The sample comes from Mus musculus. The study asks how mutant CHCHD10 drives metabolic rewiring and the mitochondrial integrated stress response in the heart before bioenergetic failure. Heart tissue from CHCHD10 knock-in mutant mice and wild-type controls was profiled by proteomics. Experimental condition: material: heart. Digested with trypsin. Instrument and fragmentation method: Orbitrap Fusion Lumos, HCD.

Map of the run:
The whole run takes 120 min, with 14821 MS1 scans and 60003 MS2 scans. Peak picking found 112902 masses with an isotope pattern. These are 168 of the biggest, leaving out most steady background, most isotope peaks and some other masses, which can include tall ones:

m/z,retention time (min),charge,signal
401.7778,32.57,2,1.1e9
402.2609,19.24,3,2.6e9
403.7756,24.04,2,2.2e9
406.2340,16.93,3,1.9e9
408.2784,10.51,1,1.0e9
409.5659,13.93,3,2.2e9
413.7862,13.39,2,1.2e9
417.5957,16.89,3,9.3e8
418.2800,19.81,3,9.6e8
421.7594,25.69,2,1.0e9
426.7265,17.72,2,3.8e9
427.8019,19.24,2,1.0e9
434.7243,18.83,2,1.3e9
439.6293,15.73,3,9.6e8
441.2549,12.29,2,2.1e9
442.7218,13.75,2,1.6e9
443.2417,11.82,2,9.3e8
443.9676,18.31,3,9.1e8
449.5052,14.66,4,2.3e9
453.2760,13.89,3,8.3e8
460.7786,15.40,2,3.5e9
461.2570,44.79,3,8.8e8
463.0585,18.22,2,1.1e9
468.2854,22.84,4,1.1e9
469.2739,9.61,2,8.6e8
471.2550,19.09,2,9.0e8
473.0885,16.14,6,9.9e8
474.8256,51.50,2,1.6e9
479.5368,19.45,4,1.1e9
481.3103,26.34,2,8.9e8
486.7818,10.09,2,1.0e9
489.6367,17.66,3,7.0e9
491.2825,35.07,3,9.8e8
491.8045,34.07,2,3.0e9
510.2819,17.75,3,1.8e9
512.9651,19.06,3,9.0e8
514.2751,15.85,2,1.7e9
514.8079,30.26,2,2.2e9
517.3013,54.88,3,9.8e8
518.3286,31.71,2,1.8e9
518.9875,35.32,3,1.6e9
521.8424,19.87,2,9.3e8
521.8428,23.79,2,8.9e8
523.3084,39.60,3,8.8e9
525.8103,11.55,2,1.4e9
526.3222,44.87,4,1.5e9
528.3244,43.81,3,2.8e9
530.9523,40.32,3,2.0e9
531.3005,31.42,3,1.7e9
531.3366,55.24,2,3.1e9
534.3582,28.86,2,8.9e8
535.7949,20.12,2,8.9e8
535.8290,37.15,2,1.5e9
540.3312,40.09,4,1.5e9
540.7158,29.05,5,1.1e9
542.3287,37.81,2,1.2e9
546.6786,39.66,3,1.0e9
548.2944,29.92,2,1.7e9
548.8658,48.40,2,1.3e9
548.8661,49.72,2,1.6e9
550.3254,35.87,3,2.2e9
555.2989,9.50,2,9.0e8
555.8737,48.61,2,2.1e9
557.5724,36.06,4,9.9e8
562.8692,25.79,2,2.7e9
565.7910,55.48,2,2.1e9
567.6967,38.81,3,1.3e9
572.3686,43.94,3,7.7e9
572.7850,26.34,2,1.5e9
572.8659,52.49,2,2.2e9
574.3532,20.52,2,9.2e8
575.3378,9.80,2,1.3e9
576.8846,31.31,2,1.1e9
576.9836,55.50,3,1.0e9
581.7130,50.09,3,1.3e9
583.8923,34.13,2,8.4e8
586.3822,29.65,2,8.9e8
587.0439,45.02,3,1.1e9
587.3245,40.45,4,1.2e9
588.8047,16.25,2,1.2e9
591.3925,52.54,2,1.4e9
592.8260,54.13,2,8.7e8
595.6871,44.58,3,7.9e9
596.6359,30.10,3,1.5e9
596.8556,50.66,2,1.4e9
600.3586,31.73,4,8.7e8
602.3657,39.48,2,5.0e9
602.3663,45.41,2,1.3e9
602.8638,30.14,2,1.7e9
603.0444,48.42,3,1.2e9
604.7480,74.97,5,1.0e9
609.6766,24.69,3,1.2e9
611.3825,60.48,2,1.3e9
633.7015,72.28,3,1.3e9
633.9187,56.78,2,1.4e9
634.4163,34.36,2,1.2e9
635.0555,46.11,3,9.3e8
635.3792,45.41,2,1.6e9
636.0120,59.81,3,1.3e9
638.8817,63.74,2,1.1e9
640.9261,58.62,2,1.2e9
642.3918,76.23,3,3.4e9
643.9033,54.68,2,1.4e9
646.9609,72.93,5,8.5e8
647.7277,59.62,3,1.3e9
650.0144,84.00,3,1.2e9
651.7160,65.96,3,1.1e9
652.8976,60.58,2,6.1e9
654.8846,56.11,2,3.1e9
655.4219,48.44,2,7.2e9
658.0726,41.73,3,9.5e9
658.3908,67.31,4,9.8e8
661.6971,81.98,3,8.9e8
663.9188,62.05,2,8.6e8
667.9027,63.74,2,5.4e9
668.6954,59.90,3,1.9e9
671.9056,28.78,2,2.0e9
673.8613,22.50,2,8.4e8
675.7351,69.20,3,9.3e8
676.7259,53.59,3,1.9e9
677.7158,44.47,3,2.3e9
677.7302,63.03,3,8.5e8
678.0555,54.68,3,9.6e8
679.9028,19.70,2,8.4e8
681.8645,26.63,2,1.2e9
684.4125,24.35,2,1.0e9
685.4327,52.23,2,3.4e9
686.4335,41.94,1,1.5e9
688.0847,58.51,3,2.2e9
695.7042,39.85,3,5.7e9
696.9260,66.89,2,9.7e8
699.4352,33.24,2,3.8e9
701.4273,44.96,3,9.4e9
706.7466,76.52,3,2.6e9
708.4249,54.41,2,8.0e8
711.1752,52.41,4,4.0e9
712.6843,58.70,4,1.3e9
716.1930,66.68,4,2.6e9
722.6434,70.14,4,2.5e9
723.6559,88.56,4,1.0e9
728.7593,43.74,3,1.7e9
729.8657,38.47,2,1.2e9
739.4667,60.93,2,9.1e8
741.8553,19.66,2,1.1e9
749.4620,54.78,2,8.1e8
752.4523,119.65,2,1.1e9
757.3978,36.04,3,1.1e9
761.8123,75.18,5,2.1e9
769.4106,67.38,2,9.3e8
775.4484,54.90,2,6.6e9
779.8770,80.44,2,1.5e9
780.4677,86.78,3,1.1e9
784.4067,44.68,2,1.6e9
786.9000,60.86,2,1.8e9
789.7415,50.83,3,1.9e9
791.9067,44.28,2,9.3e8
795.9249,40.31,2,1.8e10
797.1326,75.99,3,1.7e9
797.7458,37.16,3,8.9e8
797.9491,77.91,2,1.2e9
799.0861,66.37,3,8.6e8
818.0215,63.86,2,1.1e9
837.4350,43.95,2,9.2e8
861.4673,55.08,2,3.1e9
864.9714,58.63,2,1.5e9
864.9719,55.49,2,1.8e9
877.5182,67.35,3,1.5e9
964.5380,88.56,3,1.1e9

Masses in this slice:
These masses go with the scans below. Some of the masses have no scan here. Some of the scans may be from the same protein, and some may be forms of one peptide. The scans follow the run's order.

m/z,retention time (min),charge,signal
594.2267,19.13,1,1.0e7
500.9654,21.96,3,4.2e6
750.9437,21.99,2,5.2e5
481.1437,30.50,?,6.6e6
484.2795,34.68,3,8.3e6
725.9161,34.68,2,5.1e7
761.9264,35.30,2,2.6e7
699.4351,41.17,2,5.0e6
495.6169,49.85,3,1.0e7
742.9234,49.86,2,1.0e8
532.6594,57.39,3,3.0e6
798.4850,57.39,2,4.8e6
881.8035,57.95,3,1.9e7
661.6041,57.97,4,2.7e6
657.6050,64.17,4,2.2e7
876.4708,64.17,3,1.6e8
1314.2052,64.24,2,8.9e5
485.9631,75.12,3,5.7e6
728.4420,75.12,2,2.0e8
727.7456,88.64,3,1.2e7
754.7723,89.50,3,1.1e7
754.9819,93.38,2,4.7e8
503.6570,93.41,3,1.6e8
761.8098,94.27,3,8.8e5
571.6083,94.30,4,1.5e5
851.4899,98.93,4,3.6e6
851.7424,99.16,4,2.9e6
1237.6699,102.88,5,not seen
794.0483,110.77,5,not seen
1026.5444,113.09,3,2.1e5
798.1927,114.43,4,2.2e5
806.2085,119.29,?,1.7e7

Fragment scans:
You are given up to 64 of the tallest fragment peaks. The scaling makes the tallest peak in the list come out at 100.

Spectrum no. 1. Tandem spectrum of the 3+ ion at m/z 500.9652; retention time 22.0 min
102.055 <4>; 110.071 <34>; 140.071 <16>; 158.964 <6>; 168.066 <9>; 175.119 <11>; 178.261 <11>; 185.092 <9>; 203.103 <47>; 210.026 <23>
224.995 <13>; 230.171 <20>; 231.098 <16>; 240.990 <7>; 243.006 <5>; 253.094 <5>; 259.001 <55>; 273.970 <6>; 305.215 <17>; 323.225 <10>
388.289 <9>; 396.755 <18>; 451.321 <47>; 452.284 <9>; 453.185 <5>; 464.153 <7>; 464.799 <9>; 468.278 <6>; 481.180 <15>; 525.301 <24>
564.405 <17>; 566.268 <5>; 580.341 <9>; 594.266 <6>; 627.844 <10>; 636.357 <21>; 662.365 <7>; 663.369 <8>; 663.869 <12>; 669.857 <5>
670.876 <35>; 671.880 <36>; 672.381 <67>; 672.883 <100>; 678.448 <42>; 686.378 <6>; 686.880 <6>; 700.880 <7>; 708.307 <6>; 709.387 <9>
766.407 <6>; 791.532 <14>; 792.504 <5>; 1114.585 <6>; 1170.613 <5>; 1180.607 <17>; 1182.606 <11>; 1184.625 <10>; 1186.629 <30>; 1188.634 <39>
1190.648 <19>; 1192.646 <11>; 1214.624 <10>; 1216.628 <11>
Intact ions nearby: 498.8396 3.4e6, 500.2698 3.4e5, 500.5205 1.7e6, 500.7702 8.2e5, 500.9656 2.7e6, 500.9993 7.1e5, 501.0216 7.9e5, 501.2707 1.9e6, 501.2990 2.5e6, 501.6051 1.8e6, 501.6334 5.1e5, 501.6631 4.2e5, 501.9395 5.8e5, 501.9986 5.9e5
What each peak is: 175.119 y1 +R, 792.504 y5, 396.755 y5++, 525.301 y7++ +QE, 452.284 b1 +[TMTpro]-F, 580.341 b2 +Q, 709.387 b3 +E, 766.407 b4 +G, 102.055 imm(E), 305.215 cleaved tag
ID: [TMTpro]-FQEGAGK[TMTpro]R - 90%

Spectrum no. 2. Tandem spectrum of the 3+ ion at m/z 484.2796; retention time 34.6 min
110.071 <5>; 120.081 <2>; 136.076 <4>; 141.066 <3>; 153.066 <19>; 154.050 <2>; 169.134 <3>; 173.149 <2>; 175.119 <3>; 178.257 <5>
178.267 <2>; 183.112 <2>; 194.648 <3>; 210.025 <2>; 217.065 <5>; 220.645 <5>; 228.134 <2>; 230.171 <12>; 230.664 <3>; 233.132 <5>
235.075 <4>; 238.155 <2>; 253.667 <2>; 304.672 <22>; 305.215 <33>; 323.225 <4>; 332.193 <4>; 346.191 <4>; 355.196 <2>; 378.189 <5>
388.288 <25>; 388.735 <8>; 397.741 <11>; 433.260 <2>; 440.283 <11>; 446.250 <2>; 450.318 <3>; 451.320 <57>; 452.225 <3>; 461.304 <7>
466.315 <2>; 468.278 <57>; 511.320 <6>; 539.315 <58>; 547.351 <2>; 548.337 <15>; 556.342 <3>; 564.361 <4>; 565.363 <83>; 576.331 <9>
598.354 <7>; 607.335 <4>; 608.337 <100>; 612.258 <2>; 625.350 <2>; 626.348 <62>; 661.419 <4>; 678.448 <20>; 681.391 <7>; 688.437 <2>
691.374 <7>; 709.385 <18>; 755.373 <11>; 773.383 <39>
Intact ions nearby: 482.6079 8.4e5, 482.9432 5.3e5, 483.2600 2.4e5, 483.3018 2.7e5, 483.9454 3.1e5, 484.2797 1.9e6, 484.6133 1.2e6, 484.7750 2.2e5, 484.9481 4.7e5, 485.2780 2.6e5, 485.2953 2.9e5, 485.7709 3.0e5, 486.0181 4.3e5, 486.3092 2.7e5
What each peak is: 451.320 y1 +K[TMTpro], 565.363 y2 +N, 678.448 y3 +I, 468.278 b1 +[TMTpro]-Y, 539.315 b2 +A, 626.348 b3 +S, 773.383 b4 +M[Oxidation], 547.351 y2-H2O, 548.337 y2-NH3, 661.419 y3-NH3, 608.337 b3-H2O, 709.385 b4-CH4SO, 755.373 b4-H2O, 440.283 a1, 511.320 a2, 598.354 a3, 217.065 internal-SM[Oxidation]-H2O, 228.134 internal-IN, 235.075 internal-SM[Oxidation], 136.076 imm(Y), 305.215 cleaved tag
ID: [TMTpro]-YASM[Oxidation]INK[TMTpro] - 99%

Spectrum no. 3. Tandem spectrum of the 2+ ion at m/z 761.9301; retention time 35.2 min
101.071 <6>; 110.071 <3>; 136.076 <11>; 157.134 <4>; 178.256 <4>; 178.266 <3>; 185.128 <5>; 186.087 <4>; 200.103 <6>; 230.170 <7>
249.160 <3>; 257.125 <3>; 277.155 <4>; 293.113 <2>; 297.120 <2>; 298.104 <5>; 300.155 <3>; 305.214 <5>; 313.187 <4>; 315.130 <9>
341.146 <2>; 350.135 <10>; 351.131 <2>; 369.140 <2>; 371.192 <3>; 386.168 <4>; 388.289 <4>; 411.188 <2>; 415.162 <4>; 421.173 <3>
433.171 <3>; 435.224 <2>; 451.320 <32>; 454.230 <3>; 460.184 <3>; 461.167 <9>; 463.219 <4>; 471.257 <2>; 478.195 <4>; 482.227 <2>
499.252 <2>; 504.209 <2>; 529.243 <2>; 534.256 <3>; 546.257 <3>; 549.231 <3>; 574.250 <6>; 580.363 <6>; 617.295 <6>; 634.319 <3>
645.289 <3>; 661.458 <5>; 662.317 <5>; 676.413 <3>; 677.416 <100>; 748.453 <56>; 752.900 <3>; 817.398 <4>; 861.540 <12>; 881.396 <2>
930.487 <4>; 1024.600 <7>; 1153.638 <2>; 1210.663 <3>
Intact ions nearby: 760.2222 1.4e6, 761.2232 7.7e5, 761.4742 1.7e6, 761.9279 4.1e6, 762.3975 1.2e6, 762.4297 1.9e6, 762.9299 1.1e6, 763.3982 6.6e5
What each peak is: 451.320 y1 +K[TMTpro], 580.363 y2 +E, 677.416 y3 +P, 748.453 y4 +A, 861.540 y5 +I, 1024.600 y6 +Y, 1153.638 y7 +E, 1210.663 y8 +G, 185.128 b2 +LA, 313.187 b3 +Q, 499.252 b5 +GE, 662.317 b6 +Y, 482.227 b5-NH3, 645.289 b6-NH3, 157.134 a2, 471.257 a5, 634.319 a6, 186.087 internal-QG, 200.103 internal-AQ, 249.160 internal-YI-CO, 257.125 internal-AQG, 277.155 internal-YI, 293.113 internal-EY, 297.120 internal-QGE-H2O, 315.130 internal-QGE, 350.135 internal-GEY, 386.168 internal-AQGE, 463.219 internal-GEYI, 478.195 internal-QGEY, 101.071 imm(Q), 136.076 imm(Y), 305.214 cleaved tag
ID: LAQGEYIAPEK[TMTpro] - 99%

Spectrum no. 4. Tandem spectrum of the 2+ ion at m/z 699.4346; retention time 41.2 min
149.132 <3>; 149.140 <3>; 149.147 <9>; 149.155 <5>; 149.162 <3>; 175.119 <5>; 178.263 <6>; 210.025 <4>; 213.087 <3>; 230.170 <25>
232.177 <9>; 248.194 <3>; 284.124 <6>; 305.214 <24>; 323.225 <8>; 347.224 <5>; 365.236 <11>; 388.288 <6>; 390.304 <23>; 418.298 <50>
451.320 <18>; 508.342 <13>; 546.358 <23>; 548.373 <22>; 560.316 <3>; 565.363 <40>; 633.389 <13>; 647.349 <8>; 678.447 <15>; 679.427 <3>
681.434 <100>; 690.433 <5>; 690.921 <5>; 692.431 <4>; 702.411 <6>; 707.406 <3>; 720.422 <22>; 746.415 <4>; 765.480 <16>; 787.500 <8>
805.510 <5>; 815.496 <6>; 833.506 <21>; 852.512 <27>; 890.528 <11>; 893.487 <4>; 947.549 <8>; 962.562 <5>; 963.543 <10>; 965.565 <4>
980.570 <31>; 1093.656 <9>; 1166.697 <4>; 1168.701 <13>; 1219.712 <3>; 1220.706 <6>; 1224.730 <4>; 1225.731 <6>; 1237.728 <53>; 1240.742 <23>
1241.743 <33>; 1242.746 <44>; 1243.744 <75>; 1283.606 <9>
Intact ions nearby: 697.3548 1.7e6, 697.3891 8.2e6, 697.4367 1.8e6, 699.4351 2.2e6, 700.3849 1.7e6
What each peak is: 451.320 y1 +K[TMTpro], 508.342 y2 +G, 565.363 y3 +G, 678.447 y4 +L, 765.480 y5 +S, 852.512 y6 +S, 980.570 y7 +Q, 418.298 b1 +[TMTpro]-I, 546.358 b2 +Q, 633.389 b3 +S, 720.422 b4 +S, 833.506 b5 +L, 890.528 b6 +G, 947.549 b7 +G, 962.562 y7-H2O, 963.543 y7-NH3, 702.411 b4-H2O, 815.496 b5-H2O, 390.304 a1, 692.431 a4, 805.510 a5, 690.433 p-H2O++, 690.921 p-NH3++, 305.214 cleaved tag
ID: [TMTpro]-IQSSLGGK[TMTpro] - 99%

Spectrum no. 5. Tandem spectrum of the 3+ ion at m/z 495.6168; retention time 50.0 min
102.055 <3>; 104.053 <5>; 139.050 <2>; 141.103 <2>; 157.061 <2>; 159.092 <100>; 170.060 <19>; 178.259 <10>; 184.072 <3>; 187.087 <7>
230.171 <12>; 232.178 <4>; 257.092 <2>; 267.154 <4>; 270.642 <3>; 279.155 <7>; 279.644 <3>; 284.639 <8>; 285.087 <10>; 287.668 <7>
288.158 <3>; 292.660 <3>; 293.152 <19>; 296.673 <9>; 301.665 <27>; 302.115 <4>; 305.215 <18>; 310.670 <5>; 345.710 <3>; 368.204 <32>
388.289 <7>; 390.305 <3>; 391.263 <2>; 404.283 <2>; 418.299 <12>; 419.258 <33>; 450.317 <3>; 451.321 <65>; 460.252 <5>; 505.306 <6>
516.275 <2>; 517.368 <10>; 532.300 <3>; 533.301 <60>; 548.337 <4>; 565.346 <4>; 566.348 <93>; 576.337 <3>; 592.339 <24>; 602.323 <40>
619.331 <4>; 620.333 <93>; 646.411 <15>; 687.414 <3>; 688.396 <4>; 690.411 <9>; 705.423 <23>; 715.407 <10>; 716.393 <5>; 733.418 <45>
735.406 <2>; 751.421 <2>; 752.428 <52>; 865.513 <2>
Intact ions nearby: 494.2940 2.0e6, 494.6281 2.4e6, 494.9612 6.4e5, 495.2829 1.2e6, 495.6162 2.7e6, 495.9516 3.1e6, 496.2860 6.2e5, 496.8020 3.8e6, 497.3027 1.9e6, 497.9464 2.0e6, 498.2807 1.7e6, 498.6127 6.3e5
What each peak is: 451.321 y1 +K[TMTpro], 566.348 y2 +D, 752.428 y3 +W, 865.513 y4 +L, 419.258 b1 +[TMTpro]-N, 533.301 b2 +N, 620.333 b3 +S, 733.418 b4 +L, 548.337 y2-H2O, 735.406 y3-NH3, 368.204 y3-NH3++, 516.275 b2-NH3, 602.323 b3-H2O, 715.407 b4-H2O, 716.393 b4-NH3, 391.263 a1, 505.306 a2, 592.339 a3, 705.423 a4, 302.115 internal-WD, 159.092 imm(W), 305.215 cleaved tag
ID: [TMTpro]-NNSLWDK[TMTpro] - 99%

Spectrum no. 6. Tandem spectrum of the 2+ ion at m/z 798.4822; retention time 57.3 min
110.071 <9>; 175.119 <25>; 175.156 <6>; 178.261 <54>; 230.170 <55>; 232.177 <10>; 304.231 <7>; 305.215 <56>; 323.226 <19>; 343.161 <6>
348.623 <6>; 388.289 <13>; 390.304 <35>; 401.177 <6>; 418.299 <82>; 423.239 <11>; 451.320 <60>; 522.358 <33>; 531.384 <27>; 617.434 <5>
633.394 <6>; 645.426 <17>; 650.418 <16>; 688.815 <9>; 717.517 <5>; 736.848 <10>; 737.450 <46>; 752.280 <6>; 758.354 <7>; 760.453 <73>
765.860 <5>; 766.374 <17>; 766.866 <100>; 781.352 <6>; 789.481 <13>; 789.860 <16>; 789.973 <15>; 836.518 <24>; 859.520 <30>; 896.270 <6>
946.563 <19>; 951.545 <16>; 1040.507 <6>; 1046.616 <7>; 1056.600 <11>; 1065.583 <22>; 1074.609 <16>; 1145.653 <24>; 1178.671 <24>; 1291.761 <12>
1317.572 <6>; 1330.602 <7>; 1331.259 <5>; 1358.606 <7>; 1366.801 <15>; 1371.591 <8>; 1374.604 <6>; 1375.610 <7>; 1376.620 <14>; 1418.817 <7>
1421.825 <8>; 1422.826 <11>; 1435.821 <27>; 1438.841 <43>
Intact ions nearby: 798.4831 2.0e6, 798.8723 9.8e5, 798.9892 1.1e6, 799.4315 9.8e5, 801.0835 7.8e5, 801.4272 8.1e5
What each peak is: 451.320 y1 +K[TMTpro], 522.358 y2 +A, 650.418 y3 +Q, 737.450 y4 +S, 836.518 y5 +V, 951.545 y6 +D, 1065.583 y7 +N, 1178.671 y8 +L, 418.299 b1 +[TMTpro]-I, 531.384 b2 +L, 645.426 b3 +N, 760.453 b4 +D, 859.520 b5 +V, 946.563 b6 +S, 1074.609 b7 +Q, 1145.653 b8 +A, 633.394 y3-NH3, 1056.600 b7-H2O, 390.304 a1, 617.434 a3, 1046.616 a7, 789.481 p-H2O++, 789.973 p-NH3++, 343.161 internal-LND, 305.215 cleaved tag
ID: [TMTpro]-ILNDVSQAK[TMTpro] - 99%

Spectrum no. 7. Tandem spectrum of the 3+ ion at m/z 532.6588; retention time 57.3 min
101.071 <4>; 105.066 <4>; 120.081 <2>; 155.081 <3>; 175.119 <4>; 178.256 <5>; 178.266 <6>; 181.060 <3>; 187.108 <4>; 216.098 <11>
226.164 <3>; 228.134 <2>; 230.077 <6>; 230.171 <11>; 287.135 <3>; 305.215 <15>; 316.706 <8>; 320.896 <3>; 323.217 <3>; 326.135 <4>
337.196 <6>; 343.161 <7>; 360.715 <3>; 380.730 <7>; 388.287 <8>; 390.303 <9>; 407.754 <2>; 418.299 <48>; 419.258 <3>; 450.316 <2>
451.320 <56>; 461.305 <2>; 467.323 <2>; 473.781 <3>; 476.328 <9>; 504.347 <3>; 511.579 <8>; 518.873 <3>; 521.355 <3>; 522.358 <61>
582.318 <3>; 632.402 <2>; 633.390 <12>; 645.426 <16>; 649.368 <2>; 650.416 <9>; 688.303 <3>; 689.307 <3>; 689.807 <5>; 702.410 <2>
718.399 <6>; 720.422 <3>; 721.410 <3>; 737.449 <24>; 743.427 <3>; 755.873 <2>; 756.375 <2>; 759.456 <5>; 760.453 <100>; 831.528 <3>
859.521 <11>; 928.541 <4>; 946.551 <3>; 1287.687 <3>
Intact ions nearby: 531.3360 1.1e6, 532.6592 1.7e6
The same neutral mass as scan 6, in a different charge state and at about the same time. Recurring here: that scan's b3, b4, b5, b6, y1, y2, y3 and y4.
What each peak is: 451.320 y1 +K[TMTpro], 226.164 y1++, 522.358 y2 +A, 650.416 y3 +Q, 737.449 y4 +S, 418.299 b1 +[TMTpro]-I, 645.426 b3 +LN, 760.453 b4 +D, 859.521 b5 +V, 946.551 b6 +S, 504.347 y2-H2O, 632.402 y3-H2O, 633.390 y3-NH3, 720.422 y4-NH3, 360.715 y4-NH3++, 743.427 b4-NH3, 928.541 b6-H2O, 390.303 a1, 831.528 a5, 187.108 internal-VS, 216.098 internal-SQ, 228.134 internal-LN, 230.077 internal-ND, 287.135 internal-SQA, 343.161 internal-LND, 101.071 imm(Q), 305.215 cleaved tag
ID: [TMTpro]-ILNDVSQAK[TMTpro] - 99%

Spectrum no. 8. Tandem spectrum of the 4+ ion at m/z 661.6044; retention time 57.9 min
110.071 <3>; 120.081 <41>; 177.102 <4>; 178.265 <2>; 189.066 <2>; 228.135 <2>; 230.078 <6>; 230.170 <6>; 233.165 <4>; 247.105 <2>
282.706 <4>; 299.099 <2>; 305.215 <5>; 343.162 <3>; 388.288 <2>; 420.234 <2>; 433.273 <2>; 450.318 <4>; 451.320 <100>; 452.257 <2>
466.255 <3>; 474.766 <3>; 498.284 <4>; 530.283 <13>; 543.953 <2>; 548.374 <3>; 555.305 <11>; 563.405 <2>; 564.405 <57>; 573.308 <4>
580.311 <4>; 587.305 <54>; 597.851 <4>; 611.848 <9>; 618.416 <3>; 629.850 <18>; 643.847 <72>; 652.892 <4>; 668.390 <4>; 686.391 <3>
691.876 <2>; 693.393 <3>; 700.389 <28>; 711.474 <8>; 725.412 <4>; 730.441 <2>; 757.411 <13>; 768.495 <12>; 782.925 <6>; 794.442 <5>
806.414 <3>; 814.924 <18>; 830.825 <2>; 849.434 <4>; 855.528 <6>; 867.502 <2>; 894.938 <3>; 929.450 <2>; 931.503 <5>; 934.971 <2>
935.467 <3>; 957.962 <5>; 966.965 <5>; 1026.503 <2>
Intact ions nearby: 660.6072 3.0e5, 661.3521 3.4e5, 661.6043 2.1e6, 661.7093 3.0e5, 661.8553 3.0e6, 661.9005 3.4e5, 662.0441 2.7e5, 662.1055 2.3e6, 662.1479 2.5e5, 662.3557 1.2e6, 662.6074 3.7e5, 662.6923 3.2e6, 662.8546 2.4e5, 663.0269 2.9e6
What each peak is: 451.320 y1 +K[TMTpro], 564.405 y2 +I, 282.706 y2++, 711.474 y3 +F, 768.495 y4 +G, 855.528 y5 +S, 433.273 b2 +[TMTpro]-GA, 580.311 b3 +M[Oxidation], 693.393 b4 +I, 794.442 b5 +T, 931.503 b6 +H, 466.255 b6++, 530.283 b7++ +Q, 587.305 b8++ +N, 643.847 b9++ +I, 700.389 b10++ +I, 757.411 b11++ +N, 814.924 b12++ +D, 894.938 b13++ +C[Carbamidomethyl], 966.965 b15++ +SG, 730.441 b5-CH4SO, 867.502 b6-CH4SO, 691.876 b10-NH3++, 806.414 b12-NH3++, 929.450 b14-H2O++, 957.962 b15-H2O++, 228.135 internal-NI, 230.078 internal-ND, 343.162 internal-IND, 110.071 imm(H), 120.081 imm(F), 305.215 cleaved tag
ID: [TMTpro]-GAM[Oxidation]ITHQNIINDC[Carbamidomethyl]SGFIK[TMTpro] - 99%

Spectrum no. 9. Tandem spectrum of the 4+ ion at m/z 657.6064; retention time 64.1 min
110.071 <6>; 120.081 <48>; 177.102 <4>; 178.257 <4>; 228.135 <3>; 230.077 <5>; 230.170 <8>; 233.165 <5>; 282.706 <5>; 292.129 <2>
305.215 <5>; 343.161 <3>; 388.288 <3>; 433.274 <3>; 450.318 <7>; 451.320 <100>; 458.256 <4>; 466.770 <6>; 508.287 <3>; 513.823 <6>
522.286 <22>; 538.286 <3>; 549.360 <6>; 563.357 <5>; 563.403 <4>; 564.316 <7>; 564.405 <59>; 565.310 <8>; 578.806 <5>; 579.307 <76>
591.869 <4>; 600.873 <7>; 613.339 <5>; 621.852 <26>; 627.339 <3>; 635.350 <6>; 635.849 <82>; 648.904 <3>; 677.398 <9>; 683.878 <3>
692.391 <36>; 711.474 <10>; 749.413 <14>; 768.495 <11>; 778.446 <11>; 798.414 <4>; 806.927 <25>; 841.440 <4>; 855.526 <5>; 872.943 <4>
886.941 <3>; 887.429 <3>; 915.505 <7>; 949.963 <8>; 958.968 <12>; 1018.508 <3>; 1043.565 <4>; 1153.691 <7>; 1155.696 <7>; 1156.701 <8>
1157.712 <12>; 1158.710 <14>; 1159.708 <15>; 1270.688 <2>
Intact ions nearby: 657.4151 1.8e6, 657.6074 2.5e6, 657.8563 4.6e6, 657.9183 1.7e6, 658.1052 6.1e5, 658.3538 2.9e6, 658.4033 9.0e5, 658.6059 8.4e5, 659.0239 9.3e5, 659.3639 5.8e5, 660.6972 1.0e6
Compared with scan 8, the neutral mass is about 15.99 Da lighter. Recurring here: that scan's b2, y1, y2, y2++, y3, y4 and y5. Shifted by that mass, divided by the ion's charge: that scan's b3 to 564.316, b4 to 677.398, b5 to 778.446, b6 to 915.505, b6++ to 458.256.
What each peak is: 451.320 y1 +K[TMTpro], 564.405 y2 +I, 282.706 y2++, 711.474 y3 +F, 768.495 y4 +G, 855.526 y5 +S, 508.287 y6++ +C[Carbamidomethyl], 433.274 b2 +[TMTpro]-GA, 564.316 b3 +M, 677.398 b4 +I, 778.446 b5 +T, 915.505 b6 +H, 458.256 b6++, 1043.565 b7 +Q, 522.286 b7++, 579.307 b8++ +N, 1270.688 b9 +I, 635.849 b9++, 692.391 b10++ +I, 749.413 b11++ +N, 806.927 b12++ +D, 886.941 b13++ +C[Carbamidomethyl], 958.968 b15++ +SG, 627.339 b9-NH3++, 683.878 b10-NH3++, 798.414 b12-NH3++, 949.963 b15-H2O++, 228.135 internal-NI, 230.077 internal-ND, 292.129 internal-SGF, 343.161 internal-IND, 110.071 imm(H), 120.081 imm(F), 305.215 cleaved tag
ID: [TMTpro]-GAMITHQNIINDC[Carbamidomethyl]SGFIK[TMTpro] - 99%

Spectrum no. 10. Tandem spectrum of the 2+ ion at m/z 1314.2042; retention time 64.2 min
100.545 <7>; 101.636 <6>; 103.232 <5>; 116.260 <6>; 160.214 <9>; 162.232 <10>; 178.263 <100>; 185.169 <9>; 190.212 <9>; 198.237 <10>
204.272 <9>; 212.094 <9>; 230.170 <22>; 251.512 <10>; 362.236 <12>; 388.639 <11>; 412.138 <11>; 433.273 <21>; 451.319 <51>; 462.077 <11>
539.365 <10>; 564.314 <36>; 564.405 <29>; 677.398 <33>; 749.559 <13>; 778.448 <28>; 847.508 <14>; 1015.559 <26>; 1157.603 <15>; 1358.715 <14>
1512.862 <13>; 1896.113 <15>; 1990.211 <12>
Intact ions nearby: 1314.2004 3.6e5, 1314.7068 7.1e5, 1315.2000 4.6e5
The same neutral mass as scan 9, in a different charge state and at about the same time. Shared peaks include scan 9's b2, b3, b4, b5, y1 and y2.
What each peak is: 451.319 y1 +K[TMTpro], 564.405 y2 +I, 1015.559 y6, 362.236 b1 +[TMTpro]-G, 433.273 b2 +A, 564.314 b3 +M, 677.398 b4 +I, 778.448 b5 +T, 1157.603 b8 +HQN
ID: [TMTpro]-GAMITHQNIINDC[Carbamidomethyl]SGFIK[TMTpro] - 99%

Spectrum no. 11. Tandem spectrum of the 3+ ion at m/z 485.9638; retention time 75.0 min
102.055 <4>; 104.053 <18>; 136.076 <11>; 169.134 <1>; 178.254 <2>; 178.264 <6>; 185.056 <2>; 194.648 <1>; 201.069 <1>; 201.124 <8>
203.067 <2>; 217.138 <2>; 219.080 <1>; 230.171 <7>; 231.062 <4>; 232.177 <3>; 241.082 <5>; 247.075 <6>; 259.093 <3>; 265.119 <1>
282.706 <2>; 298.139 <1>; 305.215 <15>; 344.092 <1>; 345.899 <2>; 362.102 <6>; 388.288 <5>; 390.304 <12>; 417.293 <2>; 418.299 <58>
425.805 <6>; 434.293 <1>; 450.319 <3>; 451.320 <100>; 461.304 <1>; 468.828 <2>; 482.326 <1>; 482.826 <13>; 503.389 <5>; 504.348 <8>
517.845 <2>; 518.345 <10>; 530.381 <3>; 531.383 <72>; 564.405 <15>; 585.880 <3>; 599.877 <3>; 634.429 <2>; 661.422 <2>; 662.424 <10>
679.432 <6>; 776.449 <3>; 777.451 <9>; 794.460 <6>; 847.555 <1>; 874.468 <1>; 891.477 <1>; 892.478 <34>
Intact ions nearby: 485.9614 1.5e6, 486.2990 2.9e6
What each peak is: 451.320 y1 +K[TMTpro], 564.405 y2 +L, 282.706 y2++, 679.432 y3 +D, 794.460 y4 +D, 418.299 b1 +[TMTpro]-L, 531.383 b2 +L, 662.424 b3 +M, 777.451 b4 +D, 892.478 b5 +D, 434.293 y1-NH3, 661.422 y3-H2O, 776.449 y4-H2O, 874.468 b5-H2O, 390.304 a1, 503.389 a2, 634.429 a3, 203.067 internal-DD-CO, 219.080 internal-MD-CO, 231.062 internal-DD, 247.075 internal-MD, 362.102 internal-MDD, 104.053 imm(M), 305.215 cleaved tag
ID: [TMTpro]-LLMDDLK[TMTpro] - 98%

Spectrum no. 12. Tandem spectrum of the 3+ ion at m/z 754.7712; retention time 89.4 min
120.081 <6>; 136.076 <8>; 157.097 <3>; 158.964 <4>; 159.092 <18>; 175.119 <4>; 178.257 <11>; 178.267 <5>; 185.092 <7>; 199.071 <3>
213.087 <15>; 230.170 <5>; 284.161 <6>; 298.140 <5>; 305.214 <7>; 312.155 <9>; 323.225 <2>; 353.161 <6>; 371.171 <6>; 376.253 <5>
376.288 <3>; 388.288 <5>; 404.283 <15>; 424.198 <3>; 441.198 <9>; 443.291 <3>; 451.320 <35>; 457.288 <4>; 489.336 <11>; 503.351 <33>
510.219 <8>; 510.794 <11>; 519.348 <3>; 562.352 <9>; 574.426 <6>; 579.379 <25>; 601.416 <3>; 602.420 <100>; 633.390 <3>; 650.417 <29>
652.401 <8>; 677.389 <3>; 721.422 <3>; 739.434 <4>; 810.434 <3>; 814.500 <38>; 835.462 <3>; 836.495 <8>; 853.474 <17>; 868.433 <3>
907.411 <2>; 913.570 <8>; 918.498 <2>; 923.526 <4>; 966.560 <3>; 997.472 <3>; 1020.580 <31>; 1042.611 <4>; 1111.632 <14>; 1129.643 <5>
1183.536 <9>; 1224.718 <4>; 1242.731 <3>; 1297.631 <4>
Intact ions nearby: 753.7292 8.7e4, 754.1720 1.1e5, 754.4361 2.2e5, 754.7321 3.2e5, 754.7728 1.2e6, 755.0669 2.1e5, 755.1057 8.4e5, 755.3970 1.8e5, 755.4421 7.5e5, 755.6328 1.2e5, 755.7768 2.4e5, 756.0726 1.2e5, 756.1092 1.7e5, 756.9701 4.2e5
What each peak is: 451.320 y1 +K[TMTpro], 579.379 y2 +Q, 650.417 y3 +A, 836.495 y4 +W, 923.526 y5 +S, 1020.580 y6 +P, 510.794 y6++, 404.283 b1 +[TMTpro]-V, 503.351 b2 +V, 602.420 b3 +V, 814.500 b5 +PD, 913.570 b6 +V, 1042.611 b7 +E, 1129.643 b8 +S, 1242.731 b9 +L, 562.352 y2-NH3, 633.390 y3-NH3, 1111.632 b8-H2O, 1224.718 b9-H2O, 376.288 a1, 574.426 a3, 157.097 internal-PS-CO, 185.092 internal-PS, 213.087 internal-PD, 312.155 internal-VPD, 353.161 internal-PSW-H2O, 371.171 internal-PSW, 441.198 internal-PDVE, 159.092 imm(W), 305.214 cleaved tag
ID: [TMTpro]-VVVPDVESLPSWAQK[TMTpro] - 99%

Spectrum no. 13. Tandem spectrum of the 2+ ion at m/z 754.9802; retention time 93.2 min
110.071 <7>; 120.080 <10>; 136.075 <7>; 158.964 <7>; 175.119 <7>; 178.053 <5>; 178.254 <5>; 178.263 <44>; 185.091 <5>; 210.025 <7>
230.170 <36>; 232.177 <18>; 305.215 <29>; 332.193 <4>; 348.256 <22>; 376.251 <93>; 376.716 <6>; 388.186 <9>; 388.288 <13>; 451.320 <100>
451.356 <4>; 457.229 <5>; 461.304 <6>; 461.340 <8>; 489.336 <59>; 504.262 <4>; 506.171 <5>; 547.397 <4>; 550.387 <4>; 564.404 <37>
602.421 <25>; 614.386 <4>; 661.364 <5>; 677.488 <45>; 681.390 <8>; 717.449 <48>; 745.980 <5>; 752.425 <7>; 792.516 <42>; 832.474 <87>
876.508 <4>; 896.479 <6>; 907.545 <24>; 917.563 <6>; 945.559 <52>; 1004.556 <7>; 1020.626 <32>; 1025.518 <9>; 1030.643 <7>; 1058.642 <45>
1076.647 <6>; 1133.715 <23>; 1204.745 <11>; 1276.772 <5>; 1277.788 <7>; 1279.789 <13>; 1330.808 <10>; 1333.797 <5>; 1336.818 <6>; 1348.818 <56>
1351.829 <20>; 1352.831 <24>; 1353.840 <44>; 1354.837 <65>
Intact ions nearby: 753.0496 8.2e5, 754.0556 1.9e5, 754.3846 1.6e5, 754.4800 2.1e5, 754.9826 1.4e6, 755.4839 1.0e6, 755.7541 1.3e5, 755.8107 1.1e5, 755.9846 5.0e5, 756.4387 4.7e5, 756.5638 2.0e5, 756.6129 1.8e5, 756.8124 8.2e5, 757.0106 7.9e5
What each peak is: 451.320 y1 +K[TMTpro], 564.404 y2 +L, 677.488 y3 +L, 792.516 y4 +D, 907.545 y5 +D, 1020.626 y6 +L, 1133.715 y7 +I, 376.251 b1 +[TMTpro]-A, 489.336 b2 +I, 602.421 b3 +L, 717.449 b4 +D, 832.474 b5 +D, 945.559 b6 +L, 1058.642 b7 +L, 348.256 a1, 461.340 a2, 917.563 a6, 1030.643 a7, 745.980 p-H2O++, 457.229 internal-ILDD, 305.215 cleaved tag
ID: [TMTpro]-AILDDLLK[TMTpro] - 99%

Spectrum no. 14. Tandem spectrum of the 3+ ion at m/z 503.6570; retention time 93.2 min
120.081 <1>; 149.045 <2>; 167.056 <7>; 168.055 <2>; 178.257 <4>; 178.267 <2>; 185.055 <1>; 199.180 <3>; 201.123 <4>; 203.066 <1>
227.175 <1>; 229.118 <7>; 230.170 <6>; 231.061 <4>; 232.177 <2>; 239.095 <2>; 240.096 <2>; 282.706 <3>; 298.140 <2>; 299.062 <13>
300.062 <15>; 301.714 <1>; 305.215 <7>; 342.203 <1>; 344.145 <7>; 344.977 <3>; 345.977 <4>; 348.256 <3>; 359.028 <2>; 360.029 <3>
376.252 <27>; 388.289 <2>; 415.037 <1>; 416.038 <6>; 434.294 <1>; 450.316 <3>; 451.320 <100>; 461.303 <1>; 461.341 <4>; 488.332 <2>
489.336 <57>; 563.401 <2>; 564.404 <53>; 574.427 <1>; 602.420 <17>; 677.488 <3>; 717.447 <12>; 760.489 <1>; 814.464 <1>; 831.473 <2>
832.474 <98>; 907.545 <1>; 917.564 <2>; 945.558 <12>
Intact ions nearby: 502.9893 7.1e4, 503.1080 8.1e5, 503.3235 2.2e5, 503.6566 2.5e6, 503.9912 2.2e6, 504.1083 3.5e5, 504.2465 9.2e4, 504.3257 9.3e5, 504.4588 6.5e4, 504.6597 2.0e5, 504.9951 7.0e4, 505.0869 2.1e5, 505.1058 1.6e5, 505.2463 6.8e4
Same neutral mass as scan 13, at another charge and at about the same time. Shared peaks include that scan's b3, b4, b5, b6, y1, y2, y3 and y5.
What each peak is: 451.320 y1 +K[TMTpro], 564.404 y2 +L, 282.706 y2++, 677.488 y3 +L, 907.545 y5 +DD, 376.252 b1 +[TMTpro]-A, 489.336 b2 +I, 602.420 b3 +L, 717.447 b4 +D, 832.474 b5 +D, 945.558 b6 +L, 434.294 y1-NH3, 814.464 b5-H2O, 348.256 a1, 461.341 a2, 574.427 a3, 917.564 a6, 199.180 internal-IL-CO, 201.123 internal-LD-CO, 203.066 internal-DD-CO, 227.175 internal-IL, 229.118 internal-LD, 231.061 internal-DD, 342.203 internal-ILD, 344.145 internal-LDD, 305.215 cleaved tag
ID: [TMTpro]-AILDDLLK[TMTpro] - 99%

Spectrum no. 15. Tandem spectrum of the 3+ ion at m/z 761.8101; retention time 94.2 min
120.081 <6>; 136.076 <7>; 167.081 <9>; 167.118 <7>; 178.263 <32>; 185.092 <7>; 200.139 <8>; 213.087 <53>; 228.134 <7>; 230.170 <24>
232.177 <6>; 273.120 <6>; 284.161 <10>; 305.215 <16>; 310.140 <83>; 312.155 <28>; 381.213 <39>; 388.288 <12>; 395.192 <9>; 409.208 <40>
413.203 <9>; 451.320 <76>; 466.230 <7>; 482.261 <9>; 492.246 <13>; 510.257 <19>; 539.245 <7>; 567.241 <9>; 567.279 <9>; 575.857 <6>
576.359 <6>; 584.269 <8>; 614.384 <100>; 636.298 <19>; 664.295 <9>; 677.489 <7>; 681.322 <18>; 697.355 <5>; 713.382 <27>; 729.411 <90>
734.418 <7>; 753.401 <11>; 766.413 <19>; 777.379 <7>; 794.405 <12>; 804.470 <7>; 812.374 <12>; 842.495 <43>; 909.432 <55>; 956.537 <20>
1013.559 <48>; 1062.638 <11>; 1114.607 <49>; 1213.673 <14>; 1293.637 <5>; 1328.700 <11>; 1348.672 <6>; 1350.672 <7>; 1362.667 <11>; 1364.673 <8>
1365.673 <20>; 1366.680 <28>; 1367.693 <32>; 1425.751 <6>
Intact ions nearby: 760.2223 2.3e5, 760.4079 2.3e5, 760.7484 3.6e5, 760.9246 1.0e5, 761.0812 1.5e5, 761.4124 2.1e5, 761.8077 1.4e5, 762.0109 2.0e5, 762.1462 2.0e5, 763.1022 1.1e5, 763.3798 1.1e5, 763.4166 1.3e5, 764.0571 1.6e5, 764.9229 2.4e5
What each peak is: 451.320 y1 +K[TMTpro], 677.489 y3 +LL, 575.857 b5++, 1062.638 b4-NH3, 305.215 cleaved tag, 576.359 b5++ M+1
ID: [TMTpro]-DINK[TMTpro]AILDDLLK[TMTpro] - 90%

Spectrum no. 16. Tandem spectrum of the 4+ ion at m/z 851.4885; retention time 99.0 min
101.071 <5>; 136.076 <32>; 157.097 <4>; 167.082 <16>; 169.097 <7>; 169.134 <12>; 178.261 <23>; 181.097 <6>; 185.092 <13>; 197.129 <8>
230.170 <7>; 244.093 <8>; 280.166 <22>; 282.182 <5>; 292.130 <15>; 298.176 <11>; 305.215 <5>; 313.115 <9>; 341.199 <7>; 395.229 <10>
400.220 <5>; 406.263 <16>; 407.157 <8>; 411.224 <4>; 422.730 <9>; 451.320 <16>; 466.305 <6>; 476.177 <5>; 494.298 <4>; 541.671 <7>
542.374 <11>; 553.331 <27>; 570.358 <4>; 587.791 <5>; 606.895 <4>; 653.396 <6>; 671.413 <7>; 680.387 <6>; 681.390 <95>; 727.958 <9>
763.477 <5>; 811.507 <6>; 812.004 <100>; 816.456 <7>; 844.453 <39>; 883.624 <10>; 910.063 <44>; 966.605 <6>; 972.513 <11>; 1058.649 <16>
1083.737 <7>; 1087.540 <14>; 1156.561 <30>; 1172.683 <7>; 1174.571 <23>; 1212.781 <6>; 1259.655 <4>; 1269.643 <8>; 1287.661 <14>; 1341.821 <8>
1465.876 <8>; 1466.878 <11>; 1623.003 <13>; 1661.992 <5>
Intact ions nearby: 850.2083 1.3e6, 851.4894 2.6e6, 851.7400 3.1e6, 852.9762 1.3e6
What each peak is: 451.320 y1 +K[TMTpro], 883.624 y2 +K[TMTpro], 1083.737 y4 +SL, 542.374 y4++, 1212.781 y5 +E, 606.895 y5++, 1341.821 y6 +E, 671.413 y6++, 727.958 y7++ +L, 763.477 y8++ +A, 1623.003 y9 +P, 812.004 y9++, 541.671 y9+++, 910.063 y11++ +PV, 966.605 y12++ +L, 1058.649 y14++ +PS, 406.263 b1 +[TMTpro]-T, 553.331 b2 +F, 681.390 b3 +Q, 844.453 b4 +Y, 972.513 b5 +Q, 1087.540 b6 +D, 1174.571 b7 +S, 1287.661 b8 +L, 1156.561 b7-H2O, 1269.643 b8-H2O, 653.396 a3, 816.456 a4, 1259.655 a8, 157.097 internal-PS-CO, 167.082 internal-PS-H2O, 169.097 internal-PA, 169.134 internal-PV-CO, 185.092 internal-PS, 197.129 internal-PV, 244.093 internal-QD, 280.166 internal-SLP-H2O, 282.182 internal-PAL, 292.130 internal-QY, 298.176 internal-SLP, 395.229 internal-PSLP, 407.157 internal-YQD, 411.224 internal-PALE, 494.298 internal-PSLPV, 101.071 imm(Q), 136.076 imm(Y), 305.215 cleaved tag
ID: [TMTpro]-TFQYQDSLPSLPVPALEESLK[TMTpro]K[TMTpro] - 99%

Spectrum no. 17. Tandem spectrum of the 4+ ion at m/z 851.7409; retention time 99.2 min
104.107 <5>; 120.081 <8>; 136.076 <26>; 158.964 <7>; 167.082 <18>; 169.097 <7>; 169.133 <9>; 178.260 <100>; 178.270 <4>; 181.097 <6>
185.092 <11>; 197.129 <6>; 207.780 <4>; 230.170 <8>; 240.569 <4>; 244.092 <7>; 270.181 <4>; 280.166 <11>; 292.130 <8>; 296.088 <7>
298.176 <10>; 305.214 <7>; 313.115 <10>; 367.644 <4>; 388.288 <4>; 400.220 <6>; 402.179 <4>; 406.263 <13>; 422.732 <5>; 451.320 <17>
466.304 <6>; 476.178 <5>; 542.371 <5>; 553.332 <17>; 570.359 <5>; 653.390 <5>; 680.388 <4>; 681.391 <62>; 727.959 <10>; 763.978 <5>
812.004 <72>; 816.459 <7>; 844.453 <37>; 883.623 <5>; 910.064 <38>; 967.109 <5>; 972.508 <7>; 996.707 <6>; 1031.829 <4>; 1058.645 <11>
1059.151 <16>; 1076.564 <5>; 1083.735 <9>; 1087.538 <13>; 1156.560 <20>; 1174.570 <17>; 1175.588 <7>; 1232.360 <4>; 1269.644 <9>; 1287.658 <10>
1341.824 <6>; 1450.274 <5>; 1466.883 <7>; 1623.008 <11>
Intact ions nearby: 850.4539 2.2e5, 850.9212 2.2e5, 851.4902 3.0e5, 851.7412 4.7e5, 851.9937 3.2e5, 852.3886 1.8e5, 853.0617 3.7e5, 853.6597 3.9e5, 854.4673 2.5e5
What each peak is: 451.320 y1 +K[TMTpro], 883.623 y2 +K[TMTpro], 996.707 y3 +L, 1083.735 y4 +S, 542.371 y4++, 1341.824 y6 +EE, 727.959 y7++ +L, 1623.008 y9 +PA, 812.004 y9++, 910.064 y11++ +PV, 1058.645 y14++ +PSL, 406.263 b1 +[TMTpro]-T, 553.332 b2 +F, 681.391 b3 +Q, 844.453 b4 +Y, 972.508 b5 +Q, 1087.538 b6 +D, 1174.570 b7 +S, 1287.658 b8 +L, 1156.560 b7-H2O, 1269.644 b8-H2O, 653.390 a3, 816.459 a4, 167.082 internal-PS-H2O, 169.097 internal-PA, 169.133 internal-PV-CO, 185.092 internal-PS, 197.129 internal-PV, 244.092 internal-QD, 280.166 internal-SLP-H2O, 292.130 internal-QY, 298.176 internal-SLP, 120.081 imm(F), 136.076 imm(Y), 305.214 cleaved tag, 1059.151 y14++ M+1
ID: [TMTpro]-TFQYQDSLPSLPVPALEESLK[TMTpro]K[TMTpro] picked at isotope +1 - 99%

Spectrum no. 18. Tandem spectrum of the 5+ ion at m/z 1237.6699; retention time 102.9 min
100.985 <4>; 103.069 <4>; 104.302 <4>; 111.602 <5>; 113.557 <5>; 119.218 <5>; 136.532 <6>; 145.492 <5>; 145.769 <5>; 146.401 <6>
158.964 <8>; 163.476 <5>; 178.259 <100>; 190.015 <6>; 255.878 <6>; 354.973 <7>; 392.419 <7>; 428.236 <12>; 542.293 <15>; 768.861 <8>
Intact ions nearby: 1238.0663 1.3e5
What each peak is: no assignments
ID: not identified

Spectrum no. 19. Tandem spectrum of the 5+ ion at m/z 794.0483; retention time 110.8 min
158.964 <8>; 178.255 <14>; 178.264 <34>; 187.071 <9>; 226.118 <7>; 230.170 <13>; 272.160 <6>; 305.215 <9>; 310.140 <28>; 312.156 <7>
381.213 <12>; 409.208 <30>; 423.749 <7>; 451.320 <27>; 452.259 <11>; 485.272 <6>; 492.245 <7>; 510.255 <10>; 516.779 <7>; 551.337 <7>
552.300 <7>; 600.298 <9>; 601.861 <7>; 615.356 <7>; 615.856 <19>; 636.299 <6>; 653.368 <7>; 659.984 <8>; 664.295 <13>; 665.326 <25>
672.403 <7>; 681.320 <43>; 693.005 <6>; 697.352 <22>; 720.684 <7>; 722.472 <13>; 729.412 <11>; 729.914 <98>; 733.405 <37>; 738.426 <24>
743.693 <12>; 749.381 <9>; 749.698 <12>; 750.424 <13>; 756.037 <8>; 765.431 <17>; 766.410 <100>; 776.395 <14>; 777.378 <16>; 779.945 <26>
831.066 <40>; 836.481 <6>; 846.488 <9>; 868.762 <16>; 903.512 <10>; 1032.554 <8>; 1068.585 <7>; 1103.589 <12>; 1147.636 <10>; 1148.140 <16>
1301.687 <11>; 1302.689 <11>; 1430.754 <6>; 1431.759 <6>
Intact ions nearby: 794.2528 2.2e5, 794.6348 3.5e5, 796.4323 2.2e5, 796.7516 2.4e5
What each peak is: 451.320 y1 +K[TMTpro], 1147.636 y13++, 765.431 y13+++, 733.405 b4, 846.488 b5 +L, 903.512 b6 +G, 1032.554 b7 +E, 1103.589 b8 +A, 305.215 cleaved tag, 1148.140 y13++ M+1
ID: [TMTpro]-EIADLGEALATAVIPQWQK[TMTpro]DEQRETLK[TMTpro] picked at isotope +1 - 25%; or [TMTpro]-EIADLGEALATAVIPQWQK[TMTpro]DEQ[Deamidated]RETLK[TMTpro] - 20%; or [TMTpro]-EIADLGEALATAVIPQWQ[Deamidated]K[TMTpro]DEQRETLK[TMTpro] - 20%; or [TMTpro]-EIADLGEALATAVIPQ[Deamidated]WQK[TMTpro]DEQRETLK[TMTpro] - 20%; or none of these - 15%

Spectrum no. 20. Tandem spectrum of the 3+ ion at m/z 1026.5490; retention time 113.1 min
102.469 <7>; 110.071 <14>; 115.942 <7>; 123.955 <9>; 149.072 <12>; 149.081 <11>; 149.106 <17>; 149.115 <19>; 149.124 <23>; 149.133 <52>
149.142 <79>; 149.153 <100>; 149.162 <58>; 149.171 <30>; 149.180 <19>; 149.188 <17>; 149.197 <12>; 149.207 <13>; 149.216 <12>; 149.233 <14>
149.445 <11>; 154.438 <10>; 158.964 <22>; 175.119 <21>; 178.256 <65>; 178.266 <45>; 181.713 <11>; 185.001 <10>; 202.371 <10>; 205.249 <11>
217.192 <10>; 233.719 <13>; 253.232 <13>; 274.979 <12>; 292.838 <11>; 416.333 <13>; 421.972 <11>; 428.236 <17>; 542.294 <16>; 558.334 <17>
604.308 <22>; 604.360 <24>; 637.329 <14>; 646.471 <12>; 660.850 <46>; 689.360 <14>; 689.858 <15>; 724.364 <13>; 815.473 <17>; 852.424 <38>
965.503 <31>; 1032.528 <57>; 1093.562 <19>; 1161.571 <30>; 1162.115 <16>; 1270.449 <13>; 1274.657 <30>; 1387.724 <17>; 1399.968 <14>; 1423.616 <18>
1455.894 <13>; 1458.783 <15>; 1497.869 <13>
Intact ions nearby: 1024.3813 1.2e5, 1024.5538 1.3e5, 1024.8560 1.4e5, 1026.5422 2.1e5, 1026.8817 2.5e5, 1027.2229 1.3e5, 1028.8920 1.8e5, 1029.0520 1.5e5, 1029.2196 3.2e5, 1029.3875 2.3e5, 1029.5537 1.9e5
What each peak is: 175.119 y1 +R, 558.334 y5, 815.473 y8 +GSI, 1032.528 y10 +GC[Carbamidomethyl], 1161.571 y11 +E, 1274.657 y12 +L, 1387.724 y13 +I, 1458.783 y14 +A, 637.329 b4, 724.364 b5 +S, 852.424 b6 +Q, 965.503 b7 +L, 1093.562 b8 +Q
ID: [TMTpro]-GMGSSQLQNLGAAVAILEGC[Carbamidomethyl]GSIQGVVR picked at isotope +1 - 90%

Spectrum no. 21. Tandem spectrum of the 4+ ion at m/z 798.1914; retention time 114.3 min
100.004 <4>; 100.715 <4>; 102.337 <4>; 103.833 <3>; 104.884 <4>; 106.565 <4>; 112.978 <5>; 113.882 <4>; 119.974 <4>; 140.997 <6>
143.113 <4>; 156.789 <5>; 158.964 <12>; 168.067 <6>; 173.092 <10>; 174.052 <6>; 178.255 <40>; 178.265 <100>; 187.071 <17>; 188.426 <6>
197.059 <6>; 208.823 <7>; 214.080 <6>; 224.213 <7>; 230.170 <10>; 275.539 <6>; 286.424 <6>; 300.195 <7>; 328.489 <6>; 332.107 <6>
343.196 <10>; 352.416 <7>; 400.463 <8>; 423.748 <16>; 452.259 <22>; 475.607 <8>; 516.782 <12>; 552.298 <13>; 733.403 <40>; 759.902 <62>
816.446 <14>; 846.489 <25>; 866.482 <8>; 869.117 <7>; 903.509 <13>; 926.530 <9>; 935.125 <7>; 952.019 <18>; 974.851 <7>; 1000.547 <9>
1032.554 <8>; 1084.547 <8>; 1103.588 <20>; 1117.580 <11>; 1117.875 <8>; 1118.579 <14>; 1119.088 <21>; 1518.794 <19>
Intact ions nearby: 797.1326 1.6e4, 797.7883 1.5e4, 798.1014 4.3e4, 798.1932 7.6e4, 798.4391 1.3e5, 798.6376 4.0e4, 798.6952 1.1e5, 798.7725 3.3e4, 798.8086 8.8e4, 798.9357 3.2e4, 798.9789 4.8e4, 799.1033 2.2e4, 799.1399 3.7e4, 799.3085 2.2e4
What each peak is: 1518.794 y9, 759.902 y9++, 816.446 y10++ +I, 952.019 y13++ +TAV, 733.403 b4, 846.489 b5 +L, 903.509 b6 +G, 1032.554 b7 +E, 1103.588 b8 +A, 343.196 internal-ATAV
ID: [TMTpro]-EIADLGEALATAVIPQWQK[TMTpro]DEQR - 90%

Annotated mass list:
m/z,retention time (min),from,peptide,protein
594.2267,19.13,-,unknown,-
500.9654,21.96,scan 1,[TMTpro]-FQEGAGK[TMTpro]R,Crot
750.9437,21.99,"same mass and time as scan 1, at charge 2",[TMTpro]-FQEGAGK[TMTpro]R,Crot
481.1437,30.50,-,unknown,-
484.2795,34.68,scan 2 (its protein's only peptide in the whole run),[TMTpro]-YASM[Oxidation]INK[TMTpro],Ndufa3 (rests on one peptide)
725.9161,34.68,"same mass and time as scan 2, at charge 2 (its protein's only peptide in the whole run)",[TMTpro]-YASM[Oxidation]INK[TMTpro],Ndufa3 (rests on one peptide)
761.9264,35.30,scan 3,LAQGEYIAPEK[TMTpro],Acsl1 (or a close relative)
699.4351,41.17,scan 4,[TMTpro]-IQSSLGGK[TMTpro],Acsl1
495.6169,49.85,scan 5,[TMTpro]-NNSLWDK[TMTpro],Acsl1
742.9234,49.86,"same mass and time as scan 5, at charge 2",[TMTpro]-NNSLWDK[TMTpro],Acsl1
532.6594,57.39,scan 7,[TMTpro]-ILNDVSQAK[TMTpro],Crot
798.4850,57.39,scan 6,[TMTpro]-ILNDVSQAK[TMTpro],Crot
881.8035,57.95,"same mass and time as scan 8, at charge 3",[TMTpro]-GAM[Oxidation]ITHQNIINDC[Carbamidomethyl]SGFIK[TMTpro],Acsl1
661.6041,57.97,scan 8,[TMTpro]-GAM[Oxidation]ITHQNIINDC[Carbamidomethyl]SGFIK[TMTpro],Acsl1
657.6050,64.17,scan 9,[TMTpro]-GAMITHQNIINDC[Carbamidomethyl]SGFIK[TMTpro],Acsl1
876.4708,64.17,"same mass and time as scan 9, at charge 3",[TMTpro]-GAMITHQNIINDC[Carbamidomethyl]SGFIK[TMTpro],Acsl1
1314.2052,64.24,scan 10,[TMTpro]-GAMITHQNIINDC[Carbamidomethyl]SGFIK[TMTpro],Acsl1
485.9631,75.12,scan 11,[TMTpro]-LLMDDLK[TMTpro],Acsl1
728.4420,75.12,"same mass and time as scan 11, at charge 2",[TMTpro]-LLMDDLK[TMTpro],Acsl1
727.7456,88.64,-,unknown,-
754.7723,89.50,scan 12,[TMTpro]-VVVPDVESLPSWAQK[TMTpro],Acsl1
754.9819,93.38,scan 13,[TMTpro]-AILDDLLK[TMTpro],Acsl1
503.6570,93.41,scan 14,[TMTpro]-AILDDLLK[TMTpro],Acsl1
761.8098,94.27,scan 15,[TMTpro]-DINK[TMTpro]AILDDLLK[TMTpro],Acsl1
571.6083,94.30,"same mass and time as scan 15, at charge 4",[TMTpro]-DINK[TMTpro]AILDDLLK[TMTpro],Acsl1
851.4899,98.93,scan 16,[TMTpro]-TFQYQDSLPSLPVPALEESLK[TMTpro]K[TMTpro],Crot
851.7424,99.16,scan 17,[TMTpro]-TFQYQDSLPSLPVPALEESLK[TMTpro]K[TMTpro] picked at isotope +1,Crot
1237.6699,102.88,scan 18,unknown,-
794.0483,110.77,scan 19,[TMTpro]-EIADLGEALATAVIPQWQK[TMTpro]DEQRETLK[TMTpro] picked at isotope +1 (modification uncertain),Aars1
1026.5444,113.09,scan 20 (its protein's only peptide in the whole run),[TMTpro]-GMGSSQLQNLGAAVAILEGC[Carbamidomethyl]GSIQGVVR picked at isotope +1,Ccs (rests on one peptide)
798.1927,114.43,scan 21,[TMTpro]-EIADLGEALATAVIPQWQK[TMTpro]DEQR,Aars1
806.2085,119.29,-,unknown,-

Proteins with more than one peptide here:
- Scans 1, 6, 7, 16 and 17: 3 peptides of Peroxisomal carnitine O-octanoyltransferase (Crot, Q9DC50). These scans cover residues 13-34, 58-65 and 376-384 of its 612 residues.
- Scans 3, 4, 5, 8, 9, 10, 11, 12, 13, 14 and 15: 8 peptides of Long-chain-fatty-acid--CoA ligase 1 (Acsl1, P41216). These scans cover residues 286-303, 351-357, 409-415, 421-428, 563-573, 601-615 and 630-641 of its 699 residues. 1 of the peptides could also come from a close relative.
- Scans 19 and 21: 2 peptides of Alanine--tRNA ligase, cytoplasmic (Aars1, Q8BGQ7). These scans cover residues 794-820 of its 968 residues.